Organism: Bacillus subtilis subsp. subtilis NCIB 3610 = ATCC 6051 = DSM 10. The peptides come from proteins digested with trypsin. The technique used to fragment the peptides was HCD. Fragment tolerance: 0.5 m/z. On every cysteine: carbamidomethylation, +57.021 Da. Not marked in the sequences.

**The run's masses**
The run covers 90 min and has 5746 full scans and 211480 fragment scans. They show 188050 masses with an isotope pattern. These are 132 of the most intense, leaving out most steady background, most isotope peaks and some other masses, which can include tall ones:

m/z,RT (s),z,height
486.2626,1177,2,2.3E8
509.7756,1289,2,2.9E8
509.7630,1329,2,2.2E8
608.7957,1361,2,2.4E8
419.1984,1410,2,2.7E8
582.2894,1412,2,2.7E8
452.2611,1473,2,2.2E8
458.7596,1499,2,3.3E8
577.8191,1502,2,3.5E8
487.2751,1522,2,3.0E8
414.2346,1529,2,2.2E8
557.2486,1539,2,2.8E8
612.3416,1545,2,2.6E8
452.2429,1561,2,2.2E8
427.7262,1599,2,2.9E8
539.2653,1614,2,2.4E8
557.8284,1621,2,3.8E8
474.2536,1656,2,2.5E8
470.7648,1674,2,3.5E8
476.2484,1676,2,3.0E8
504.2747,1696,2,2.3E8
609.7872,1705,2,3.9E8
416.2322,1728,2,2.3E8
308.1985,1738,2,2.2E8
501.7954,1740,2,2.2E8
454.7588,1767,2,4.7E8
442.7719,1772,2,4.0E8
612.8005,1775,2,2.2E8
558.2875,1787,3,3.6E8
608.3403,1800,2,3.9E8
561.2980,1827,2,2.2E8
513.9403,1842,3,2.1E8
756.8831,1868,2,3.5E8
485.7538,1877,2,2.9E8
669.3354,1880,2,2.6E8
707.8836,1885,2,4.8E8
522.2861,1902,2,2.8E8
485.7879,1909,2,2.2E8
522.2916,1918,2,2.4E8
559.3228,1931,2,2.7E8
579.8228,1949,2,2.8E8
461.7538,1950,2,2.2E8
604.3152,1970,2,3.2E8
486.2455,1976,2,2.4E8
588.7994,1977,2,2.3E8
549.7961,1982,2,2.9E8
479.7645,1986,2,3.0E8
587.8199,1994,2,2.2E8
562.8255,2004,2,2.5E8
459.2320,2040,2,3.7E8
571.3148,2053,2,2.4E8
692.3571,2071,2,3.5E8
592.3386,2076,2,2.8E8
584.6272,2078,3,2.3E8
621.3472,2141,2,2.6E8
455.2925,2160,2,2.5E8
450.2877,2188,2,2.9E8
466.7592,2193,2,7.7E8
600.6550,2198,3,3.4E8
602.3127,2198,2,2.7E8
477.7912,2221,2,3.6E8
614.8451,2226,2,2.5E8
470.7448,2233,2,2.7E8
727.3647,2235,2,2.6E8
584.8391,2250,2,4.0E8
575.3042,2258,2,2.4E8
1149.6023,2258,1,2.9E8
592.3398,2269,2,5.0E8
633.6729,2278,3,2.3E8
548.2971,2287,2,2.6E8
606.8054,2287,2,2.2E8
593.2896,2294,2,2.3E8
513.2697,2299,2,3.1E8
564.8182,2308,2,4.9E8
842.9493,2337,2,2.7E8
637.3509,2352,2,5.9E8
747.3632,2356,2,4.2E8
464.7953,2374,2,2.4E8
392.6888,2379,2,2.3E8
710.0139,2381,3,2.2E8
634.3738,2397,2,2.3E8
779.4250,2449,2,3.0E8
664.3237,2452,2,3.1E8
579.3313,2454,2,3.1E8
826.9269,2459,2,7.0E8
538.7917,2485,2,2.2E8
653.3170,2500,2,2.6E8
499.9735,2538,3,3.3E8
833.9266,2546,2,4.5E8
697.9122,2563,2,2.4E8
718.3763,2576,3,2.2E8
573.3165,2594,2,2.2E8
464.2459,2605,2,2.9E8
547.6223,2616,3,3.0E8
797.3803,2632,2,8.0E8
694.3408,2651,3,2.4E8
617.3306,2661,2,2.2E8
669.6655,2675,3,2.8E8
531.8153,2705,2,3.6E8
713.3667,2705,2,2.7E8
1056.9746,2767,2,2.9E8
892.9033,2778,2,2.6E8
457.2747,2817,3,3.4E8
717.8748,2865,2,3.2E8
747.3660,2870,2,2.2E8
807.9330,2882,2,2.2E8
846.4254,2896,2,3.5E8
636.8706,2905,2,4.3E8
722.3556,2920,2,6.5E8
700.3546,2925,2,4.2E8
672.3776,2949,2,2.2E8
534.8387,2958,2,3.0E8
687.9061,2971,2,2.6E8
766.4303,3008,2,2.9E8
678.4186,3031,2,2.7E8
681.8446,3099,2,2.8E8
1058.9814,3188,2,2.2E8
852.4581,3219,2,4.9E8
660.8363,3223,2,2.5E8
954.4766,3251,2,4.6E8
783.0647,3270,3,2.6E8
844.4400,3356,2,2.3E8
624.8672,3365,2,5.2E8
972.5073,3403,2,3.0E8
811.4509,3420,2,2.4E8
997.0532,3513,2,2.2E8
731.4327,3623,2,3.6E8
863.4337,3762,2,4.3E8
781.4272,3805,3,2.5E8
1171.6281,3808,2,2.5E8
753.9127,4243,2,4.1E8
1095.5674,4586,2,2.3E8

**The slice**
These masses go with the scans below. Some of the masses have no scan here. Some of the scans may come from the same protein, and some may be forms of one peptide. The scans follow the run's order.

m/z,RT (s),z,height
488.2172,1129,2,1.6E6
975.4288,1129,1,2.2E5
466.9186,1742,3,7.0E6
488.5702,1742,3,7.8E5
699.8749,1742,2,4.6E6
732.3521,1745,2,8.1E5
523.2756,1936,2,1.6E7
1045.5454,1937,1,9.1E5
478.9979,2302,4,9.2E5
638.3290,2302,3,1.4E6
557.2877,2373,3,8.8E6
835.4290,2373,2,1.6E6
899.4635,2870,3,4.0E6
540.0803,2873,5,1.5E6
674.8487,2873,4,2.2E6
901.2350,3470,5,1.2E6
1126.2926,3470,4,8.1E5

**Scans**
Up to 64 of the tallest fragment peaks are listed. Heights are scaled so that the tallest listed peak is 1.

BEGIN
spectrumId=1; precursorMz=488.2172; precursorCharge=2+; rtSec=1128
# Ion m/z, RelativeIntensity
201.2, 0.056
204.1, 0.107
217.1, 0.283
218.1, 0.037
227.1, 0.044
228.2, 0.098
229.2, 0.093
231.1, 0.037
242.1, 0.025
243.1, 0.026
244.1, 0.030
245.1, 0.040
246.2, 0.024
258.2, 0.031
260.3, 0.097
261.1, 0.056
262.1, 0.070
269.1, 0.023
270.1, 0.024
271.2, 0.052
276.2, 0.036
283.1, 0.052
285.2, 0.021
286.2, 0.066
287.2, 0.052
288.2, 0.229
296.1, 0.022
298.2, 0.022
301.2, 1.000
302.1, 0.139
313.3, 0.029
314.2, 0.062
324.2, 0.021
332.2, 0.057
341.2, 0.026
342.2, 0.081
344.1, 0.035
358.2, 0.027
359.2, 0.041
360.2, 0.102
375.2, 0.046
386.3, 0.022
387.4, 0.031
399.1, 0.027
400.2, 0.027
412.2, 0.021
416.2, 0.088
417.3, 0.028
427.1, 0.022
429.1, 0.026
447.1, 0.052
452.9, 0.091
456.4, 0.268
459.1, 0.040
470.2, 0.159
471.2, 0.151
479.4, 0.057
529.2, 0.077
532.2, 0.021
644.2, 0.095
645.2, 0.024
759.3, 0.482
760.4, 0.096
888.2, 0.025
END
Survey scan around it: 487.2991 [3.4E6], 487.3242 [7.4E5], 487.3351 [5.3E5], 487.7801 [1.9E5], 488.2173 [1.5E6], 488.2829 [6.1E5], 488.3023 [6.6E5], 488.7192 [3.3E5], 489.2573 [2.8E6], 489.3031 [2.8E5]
Explained peaks:
204.1: y2
217.1: b2
283.1: y3-H2O
301.2: y3
332.2: b3
399.1: y4-NH3
416.2: y4
417.3: y4 13C
429.1: b4-H2O
447.1: b4
529.2: y5
532.2: a5
644.2: y6
645.2: y6 13C
759.3: y7
760.4: y7 13C
Peptide: SEDDLDPGK
Match probability: 0.99
Runners-up: none close

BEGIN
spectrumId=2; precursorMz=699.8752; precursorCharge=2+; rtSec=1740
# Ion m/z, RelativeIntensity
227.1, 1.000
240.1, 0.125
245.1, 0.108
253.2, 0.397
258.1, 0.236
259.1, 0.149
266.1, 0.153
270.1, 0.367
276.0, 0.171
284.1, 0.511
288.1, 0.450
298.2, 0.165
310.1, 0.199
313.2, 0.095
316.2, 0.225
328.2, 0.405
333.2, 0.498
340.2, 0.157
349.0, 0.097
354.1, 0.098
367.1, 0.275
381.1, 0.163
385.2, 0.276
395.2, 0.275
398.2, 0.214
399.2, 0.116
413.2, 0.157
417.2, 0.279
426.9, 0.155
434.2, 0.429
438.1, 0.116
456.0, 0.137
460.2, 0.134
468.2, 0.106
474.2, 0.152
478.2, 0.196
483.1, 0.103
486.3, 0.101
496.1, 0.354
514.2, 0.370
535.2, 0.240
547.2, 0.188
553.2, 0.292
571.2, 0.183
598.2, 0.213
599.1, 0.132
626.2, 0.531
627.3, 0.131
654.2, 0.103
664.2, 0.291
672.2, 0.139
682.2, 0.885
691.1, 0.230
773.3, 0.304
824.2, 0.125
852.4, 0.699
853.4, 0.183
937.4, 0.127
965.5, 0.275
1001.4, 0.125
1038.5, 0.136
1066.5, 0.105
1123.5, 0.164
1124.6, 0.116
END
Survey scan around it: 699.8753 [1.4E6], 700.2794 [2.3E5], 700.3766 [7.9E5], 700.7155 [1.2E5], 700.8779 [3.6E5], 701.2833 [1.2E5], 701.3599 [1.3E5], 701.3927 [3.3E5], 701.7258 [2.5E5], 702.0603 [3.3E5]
Explained peaks:
253.2: b2-NH3
258.1: y2-H2O
270.1: b2
276.0: y2
316.2: y3-NH3
333.2: y3
381.1: b3-NH3
398.2: b3
417.2: y4-NH3
434.2: y4
478.2: b4-NH3
547.2: y5
626.2: b5
627.3: b5 13C
691.1: prec-H2O^2
773.3: y7
852.4: b7
853.4: b7 13C
965.5: b8
1001.4: y9
1066.5: b9
1123.5: b10
1124.6: b10 13C
Peptide: LRQPMPELTGEK
Match probability: 0.99
Runners-up: none close

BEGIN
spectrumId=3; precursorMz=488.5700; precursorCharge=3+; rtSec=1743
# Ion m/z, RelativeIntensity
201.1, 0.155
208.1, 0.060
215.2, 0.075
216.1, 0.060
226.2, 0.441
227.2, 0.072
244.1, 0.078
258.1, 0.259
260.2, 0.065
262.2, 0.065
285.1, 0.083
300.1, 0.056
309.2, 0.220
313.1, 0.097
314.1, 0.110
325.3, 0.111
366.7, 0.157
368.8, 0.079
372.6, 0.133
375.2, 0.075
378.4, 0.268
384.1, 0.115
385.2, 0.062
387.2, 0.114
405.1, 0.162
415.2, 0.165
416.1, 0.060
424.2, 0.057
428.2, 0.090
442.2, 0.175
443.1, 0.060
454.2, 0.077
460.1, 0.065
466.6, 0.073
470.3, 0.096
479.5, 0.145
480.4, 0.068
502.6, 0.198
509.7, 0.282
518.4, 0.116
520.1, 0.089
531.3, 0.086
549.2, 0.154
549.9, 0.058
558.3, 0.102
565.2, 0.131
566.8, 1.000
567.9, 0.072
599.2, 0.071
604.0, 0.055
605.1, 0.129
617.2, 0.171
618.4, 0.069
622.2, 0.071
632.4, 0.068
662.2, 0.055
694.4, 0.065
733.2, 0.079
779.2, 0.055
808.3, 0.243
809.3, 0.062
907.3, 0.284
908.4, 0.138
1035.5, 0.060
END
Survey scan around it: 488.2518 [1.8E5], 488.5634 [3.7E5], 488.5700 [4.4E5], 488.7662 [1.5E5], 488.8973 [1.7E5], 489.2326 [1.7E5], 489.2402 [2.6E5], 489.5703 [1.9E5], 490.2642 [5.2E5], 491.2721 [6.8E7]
Explained peaks:
201.1: b2
244.1: y2-H2O
262.2: y2
314.1: b3-H2O
378.4: y9^3
405.1: y6^2
454.2: y7^2
518.4: y8^2
565.2: y4
566.8: y9^2
632.4: y10^2
694.4: y5
808.3: y6
809.3: y6 13C
907.3: y7
908.4: y7 13C
1035.5: y8
Peptide: EAMPQVNEFRDK
Match probability: 0.99
Runners-up: none close

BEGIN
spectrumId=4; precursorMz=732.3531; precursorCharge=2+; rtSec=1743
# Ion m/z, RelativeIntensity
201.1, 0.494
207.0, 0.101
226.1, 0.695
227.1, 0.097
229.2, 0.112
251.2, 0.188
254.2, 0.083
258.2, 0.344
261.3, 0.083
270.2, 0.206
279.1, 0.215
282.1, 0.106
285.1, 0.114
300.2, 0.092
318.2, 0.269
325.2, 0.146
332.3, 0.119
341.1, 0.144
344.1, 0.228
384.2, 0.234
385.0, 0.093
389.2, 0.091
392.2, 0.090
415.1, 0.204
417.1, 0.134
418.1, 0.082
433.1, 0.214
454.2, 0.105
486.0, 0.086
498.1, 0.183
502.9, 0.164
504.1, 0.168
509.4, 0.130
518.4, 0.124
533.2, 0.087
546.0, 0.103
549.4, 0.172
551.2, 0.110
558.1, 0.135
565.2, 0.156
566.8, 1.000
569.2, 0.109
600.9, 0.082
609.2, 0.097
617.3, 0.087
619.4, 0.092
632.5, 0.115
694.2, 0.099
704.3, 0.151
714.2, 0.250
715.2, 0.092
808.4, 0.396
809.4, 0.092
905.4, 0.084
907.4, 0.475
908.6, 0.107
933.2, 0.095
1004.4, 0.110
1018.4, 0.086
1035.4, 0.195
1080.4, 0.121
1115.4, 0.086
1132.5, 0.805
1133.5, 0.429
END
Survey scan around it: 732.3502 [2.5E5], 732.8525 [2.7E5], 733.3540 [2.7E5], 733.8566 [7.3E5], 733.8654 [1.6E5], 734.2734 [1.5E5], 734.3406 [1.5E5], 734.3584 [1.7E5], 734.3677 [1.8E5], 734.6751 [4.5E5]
The same neutral mass as scan 3, at another charge and at about the same time. The peaks in common include that scan's y5, y6, y7, y7^2, y8, y8^2, y9^2 and y10^2.
Explained peaks:
201.1: b2
454.2: y7^2
518.4: y8^2
565.2: y4
566.8: y9^2
632.5: y10^2
694.2: y5
808.4: y6
809.4: y6 13C
907.4: y7
908.6: y7 13C
1018.4: y8-NH3 or a9
1035.4: y8
1132.5: y9
1133.5: y9 13C
Peptide: EAMPQVNEFRDK
Match probability: 0.99
Runners-up: none close

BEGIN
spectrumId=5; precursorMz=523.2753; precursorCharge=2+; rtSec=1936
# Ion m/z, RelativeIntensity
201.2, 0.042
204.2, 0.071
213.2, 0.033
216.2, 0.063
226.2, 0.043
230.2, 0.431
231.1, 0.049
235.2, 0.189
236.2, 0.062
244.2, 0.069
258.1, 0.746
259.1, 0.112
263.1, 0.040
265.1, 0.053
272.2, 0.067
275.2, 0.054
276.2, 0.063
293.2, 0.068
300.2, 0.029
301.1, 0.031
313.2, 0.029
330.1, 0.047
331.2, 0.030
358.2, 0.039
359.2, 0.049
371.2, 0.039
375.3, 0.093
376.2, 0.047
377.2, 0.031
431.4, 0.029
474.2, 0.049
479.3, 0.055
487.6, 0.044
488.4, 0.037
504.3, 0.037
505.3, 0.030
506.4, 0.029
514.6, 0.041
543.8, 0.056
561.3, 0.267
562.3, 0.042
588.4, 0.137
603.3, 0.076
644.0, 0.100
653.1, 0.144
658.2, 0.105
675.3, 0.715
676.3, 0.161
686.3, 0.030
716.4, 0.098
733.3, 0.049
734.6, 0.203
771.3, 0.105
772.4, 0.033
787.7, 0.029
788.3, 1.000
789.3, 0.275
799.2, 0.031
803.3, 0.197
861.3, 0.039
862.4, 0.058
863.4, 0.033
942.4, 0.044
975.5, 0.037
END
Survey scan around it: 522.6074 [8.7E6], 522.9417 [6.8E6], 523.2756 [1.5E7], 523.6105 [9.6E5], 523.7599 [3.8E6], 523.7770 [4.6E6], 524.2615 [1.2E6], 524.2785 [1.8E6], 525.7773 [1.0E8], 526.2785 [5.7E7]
Explained peaks:
230.2: a2
258.1: b2
276.2: y2
358.2: y3-NH3
371.2: b3
375.3: y3
504.3: y4
561.3: y5
562.3: y5 13C
658.2: y6-NH3
675.3: y6
676.3: y6 13C
771.3: y7-NH3
772.4: y7-NH3 13C
788.3: y7
789.3: y7 13C
Peptide: AWLNGEVTR
Match probability: 0.99
Runners-up: none close

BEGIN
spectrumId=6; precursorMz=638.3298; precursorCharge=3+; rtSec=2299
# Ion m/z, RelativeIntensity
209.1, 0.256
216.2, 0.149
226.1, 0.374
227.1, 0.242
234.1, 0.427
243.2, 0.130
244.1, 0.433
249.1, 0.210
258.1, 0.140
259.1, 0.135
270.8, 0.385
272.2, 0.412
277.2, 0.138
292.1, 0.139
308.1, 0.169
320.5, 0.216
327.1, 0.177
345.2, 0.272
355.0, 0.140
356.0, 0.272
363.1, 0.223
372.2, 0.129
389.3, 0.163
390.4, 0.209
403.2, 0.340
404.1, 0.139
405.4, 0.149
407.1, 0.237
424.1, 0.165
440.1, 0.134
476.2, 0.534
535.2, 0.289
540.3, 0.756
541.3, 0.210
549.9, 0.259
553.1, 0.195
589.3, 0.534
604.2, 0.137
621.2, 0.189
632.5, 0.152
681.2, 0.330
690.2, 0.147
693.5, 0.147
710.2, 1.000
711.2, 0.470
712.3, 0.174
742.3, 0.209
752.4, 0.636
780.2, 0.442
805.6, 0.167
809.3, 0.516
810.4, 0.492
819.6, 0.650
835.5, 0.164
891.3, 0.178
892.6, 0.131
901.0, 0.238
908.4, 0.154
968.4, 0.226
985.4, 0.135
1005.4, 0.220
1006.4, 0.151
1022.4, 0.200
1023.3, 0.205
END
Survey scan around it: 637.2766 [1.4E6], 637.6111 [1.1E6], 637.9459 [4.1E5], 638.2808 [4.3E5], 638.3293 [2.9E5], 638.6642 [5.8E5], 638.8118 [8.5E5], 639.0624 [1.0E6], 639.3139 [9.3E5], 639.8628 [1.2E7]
Explained peaks:
216.2: a2
244.1: b2
270.8: y4^2
272.2: y2
403.2: y3
405.4: y7^2
407.1: b3
535.2: b4
540.3: y4
541.3: y4 13C
710.2: y6
711.2: y6 13C
809.3: y7
835.5: y14^2
891.3: b7
908.4: y8
1005.4: b8
1006.4: b8 13C
Peptide: DKYQDQLNVVAVHMPR
Match probability: 0.99
Runners-up: none close

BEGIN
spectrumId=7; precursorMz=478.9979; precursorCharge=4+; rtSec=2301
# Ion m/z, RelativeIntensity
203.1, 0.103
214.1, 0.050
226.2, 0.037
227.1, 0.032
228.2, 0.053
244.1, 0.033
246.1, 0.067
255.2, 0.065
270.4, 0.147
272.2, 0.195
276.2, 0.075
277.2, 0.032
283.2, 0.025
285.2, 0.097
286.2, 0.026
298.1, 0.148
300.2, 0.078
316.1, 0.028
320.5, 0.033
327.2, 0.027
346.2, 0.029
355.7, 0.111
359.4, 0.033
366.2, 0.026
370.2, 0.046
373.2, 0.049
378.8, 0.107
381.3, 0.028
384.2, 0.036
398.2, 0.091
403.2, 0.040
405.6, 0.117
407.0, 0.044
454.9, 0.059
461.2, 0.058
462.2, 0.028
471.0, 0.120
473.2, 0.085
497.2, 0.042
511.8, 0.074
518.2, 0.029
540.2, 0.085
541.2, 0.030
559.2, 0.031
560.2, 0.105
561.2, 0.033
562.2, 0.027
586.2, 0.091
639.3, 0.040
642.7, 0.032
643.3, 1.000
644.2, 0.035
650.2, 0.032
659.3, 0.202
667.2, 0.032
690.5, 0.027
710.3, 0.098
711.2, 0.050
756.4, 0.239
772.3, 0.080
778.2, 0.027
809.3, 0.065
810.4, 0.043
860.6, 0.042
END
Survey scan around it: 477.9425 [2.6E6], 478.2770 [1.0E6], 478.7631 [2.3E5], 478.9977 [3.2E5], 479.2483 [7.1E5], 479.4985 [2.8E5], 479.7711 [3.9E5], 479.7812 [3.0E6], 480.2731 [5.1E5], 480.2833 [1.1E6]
The same neutral mass as scan 6, in a different charge state and at about the same time. Recurring here: scan 6's b2, b3, y2, y3, y4, y6 and y7.
Explained peaks:
244.1: b2
272.2: y2
355.7: y6^2
403.2: y3
407.0: b3
511.8: y9^2
540.2: y4
541.2: y4 13C
639.3: y5
650.2: b5
710.3: y6
711.2: y6 13C
778.2: b6
809.3: y7
810.4: y7 13C
Peptide: DKYQDQLNVVAVHMPR
Match probability: 0.99
Runners-up: none close

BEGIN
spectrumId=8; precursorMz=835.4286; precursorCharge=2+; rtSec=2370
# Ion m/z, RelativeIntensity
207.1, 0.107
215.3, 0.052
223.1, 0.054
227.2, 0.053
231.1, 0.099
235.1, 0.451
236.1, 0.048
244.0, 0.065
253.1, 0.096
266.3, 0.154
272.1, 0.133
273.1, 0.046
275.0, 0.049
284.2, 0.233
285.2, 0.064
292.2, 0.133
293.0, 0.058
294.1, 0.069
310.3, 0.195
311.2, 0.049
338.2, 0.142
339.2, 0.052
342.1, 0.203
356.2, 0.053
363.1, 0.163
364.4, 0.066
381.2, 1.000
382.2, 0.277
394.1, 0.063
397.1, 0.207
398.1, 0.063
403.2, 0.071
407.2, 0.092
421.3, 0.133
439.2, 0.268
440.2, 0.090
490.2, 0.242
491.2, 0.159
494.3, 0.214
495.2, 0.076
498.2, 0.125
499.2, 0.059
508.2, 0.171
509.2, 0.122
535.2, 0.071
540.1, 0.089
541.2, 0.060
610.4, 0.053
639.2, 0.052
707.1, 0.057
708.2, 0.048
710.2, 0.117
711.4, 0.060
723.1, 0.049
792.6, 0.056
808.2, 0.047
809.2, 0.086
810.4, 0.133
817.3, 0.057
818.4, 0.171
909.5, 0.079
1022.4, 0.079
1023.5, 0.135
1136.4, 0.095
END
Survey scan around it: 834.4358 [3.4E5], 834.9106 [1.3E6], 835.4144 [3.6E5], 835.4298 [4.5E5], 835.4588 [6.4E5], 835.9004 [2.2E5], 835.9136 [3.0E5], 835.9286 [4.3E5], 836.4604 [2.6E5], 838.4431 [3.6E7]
Against scan 7, the neutral mass is about 243.12 Da lighter. Recurring here: scan 7's y2, y3, y4, y5, y6 and y7. Moved by the same mass: that scan's b5 to 407.2 (b3 here), b6 to 535.2 (b4 here).
Explained peaks:
272.1: y2
275.0: b2-NH3
292.2: b2
403.2: y3
407.2: b3
535.2: b4
540.1: y4
639.2: y5
710.2: y6
711.4: y6 13C
809.2: y7
1022.4: y9
Peptide: YQDQLNVVAVHMPR
Match probability: 0.90
Runners-up: none close

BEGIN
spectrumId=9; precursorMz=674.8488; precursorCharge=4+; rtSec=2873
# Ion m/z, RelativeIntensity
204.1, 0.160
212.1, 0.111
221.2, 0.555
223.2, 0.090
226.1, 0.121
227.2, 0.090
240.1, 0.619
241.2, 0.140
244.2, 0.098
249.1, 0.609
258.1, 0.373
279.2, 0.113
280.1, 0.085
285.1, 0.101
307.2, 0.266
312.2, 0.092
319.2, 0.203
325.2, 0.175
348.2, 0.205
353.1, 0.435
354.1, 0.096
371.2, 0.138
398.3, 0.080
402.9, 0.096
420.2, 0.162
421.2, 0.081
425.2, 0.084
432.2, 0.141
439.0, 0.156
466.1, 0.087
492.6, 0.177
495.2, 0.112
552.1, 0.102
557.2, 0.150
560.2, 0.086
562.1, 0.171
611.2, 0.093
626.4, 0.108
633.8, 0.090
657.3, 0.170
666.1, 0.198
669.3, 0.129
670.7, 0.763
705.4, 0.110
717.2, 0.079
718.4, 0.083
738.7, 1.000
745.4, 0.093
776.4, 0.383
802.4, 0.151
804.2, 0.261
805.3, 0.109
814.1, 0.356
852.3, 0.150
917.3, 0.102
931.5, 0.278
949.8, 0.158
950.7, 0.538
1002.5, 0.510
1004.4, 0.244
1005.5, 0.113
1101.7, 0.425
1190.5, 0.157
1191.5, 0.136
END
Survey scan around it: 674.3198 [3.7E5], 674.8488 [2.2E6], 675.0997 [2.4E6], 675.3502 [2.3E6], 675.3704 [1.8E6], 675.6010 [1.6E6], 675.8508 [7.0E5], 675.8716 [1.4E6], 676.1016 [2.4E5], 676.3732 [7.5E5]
Explained peaks:
240.1: b2-H2O
258.1: b2
279.2: y4^2
307.2: y2
353.1: b3-H2O
354.1: b3-H2O 13C
371.2: b3
420.2: y3
492.6: y11^3
557.2: y4
669.3: y10^2
670.7: prec-H2O^4
717.2: y5
738.7: y18^3
776.4: y19^3
804.2: y6
805.3: y6 13C
814.1: y20^3
917.3: y7
1004.4: y8
1005.5: y8 13C
1190.5: y9
1191.5: y9 13C
Peptide: EQLIGEKPTLIHFWSISCHLCK
Match probability: 0.99
Runners-up: none close

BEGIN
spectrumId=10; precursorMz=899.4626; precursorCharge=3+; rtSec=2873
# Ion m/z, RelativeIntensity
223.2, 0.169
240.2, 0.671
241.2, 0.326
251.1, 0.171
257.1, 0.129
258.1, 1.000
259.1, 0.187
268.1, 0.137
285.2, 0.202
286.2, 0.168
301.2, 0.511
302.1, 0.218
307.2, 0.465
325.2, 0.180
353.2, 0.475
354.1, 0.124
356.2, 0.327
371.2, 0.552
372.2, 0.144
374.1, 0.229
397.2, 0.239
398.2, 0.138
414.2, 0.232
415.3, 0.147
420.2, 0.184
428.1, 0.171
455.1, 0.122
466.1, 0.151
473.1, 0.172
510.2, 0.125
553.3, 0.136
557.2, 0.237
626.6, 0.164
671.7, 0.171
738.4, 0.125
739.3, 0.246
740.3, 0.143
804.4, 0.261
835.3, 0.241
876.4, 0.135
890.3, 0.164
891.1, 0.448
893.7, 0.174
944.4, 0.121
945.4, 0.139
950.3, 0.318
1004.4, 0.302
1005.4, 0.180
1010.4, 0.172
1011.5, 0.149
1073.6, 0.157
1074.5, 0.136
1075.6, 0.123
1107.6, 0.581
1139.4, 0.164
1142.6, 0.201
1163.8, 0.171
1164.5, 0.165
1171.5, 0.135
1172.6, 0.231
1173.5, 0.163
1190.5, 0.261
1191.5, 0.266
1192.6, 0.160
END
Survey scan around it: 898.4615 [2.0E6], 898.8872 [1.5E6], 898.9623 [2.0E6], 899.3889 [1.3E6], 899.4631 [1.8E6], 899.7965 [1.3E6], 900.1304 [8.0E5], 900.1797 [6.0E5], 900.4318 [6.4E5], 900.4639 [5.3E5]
Same neutral mass as scan 9, at another charge and at about the same time. The peaks in common include that scan's b2, b3, y2, y3, y4, y6, y8 and y9.
Explained peaks:
240.2: b2-H2O
258.1: b2
307.2: y2
353.2: b3-H2O
371.2: b3
372.2: b3 13C
420.2: y3
557.2: y4
804.4: y6
893.7: prec-H2O^3
950.3: y15^2
1004.4: y8
1005.4: y8 13C
1139.4: b19^2
1163.8: y19^2
1172.6: y9-H2O
1190.5: y9
Peptide: EQLIGEKPTLIHFWSISCHLCK
Match probability: 0.90
Runners-up: none close

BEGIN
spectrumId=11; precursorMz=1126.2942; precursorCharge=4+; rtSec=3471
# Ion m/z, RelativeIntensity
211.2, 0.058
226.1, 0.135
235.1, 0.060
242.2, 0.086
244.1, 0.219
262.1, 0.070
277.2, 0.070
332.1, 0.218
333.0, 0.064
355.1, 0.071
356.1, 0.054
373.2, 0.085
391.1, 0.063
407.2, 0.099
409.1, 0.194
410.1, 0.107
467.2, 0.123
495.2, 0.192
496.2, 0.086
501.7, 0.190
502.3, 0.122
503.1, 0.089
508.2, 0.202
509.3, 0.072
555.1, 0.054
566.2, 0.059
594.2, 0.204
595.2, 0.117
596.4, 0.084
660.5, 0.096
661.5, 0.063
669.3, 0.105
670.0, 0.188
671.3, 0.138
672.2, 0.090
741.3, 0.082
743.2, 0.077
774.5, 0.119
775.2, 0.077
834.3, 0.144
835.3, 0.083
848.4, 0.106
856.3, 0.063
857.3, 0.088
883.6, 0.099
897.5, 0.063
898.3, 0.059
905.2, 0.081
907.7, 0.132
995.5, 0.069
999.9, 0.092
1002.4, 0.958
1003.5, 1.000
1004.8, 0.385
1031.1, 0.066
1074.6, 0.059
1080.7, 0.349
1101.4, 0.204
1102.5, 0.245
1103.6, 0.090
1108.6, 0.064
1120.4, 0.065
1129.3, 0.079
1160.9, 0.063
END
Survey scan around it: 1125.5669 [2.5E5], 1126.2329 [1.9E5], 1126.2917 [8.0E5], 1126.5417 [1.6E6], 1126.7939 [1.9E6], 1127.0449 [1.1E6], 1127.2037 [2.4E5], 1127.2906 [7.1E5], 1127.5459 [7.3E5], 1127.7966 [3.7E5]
Explained peaks:
242.2: b2
244.1: y2-H2O
262.1: y2
391.1: y3-H2O
409.1: y3
501.7: y8^2
508.2: y4
509.3: y4 13C
669.3: b12^2
671.3: y5
743.2: b7
774.5: b14^2
834.3: y6
835.3: y6 13C
897.5: b16^2
995.5: b9
1002.4: y8
1101.4: y9
1108.6: b10
Peptide: IKETAAEHDITQPIFVDSDHALTDAFENEYVPAYYVFDK
Match probability: 0.90
Runners-up: none close

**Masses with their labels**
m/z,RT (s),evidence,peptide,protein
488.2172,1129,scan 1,SEDDLDPGK,ykuV
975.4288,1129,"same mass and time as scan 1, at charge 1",SEDDLDPGK,ykuV
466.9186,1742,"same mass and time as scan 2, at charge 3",LRQPMPELTGEK,ykuV
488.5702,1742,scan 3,EAMPQVNEFRDK,ykuV
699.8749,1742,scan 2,LRQPMPELTGEK,ykuV
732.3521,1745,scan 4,EAMPQVNEFRDK,ykuV
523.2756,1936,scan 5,AWLNGEVTR,ykuV
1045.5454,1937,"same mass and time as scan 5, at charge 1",AWLNGEVTR,ykuV
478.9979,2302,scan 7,DKYQDQLNVVAVHMPR,ykuV
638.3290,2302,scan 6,DKYQDQLNVVAVHMPR,ykuV
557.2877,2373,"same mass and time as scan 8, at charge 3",YQDQLNVVAVHMPR,ykuV
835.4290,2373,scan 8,YQDQLNVVAVHMPR,ykuV
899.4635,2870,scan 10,EQLIGEKPTLIHFWSISCHLCK,ykuV
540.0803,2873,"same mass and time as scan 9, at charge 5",EQLIGEKPTLIHFWSISCHLCK,ykuV
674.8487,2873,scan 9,EQLIGEKPTLIHFWSISCHLCK,ykuV
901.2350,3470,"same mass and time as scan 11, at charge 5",IKETAAEHDITQPIFVDSDHALTDAFENEYVPAYYVFDK,ykuV
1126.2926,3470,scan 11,IKETAAEHDITQPIFVDSDHALTDAFENEYVPAYYVFDK,ykuV

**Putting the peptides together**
- Scans 1, 2, 3, 4, 5, 6, 7, 8, 9, 10 and 11: 8 peptides of Thiol-disulfide oxidoreductase YkuV (ykuV, O31699). These scans cover residues 3-119 of its 148 residues.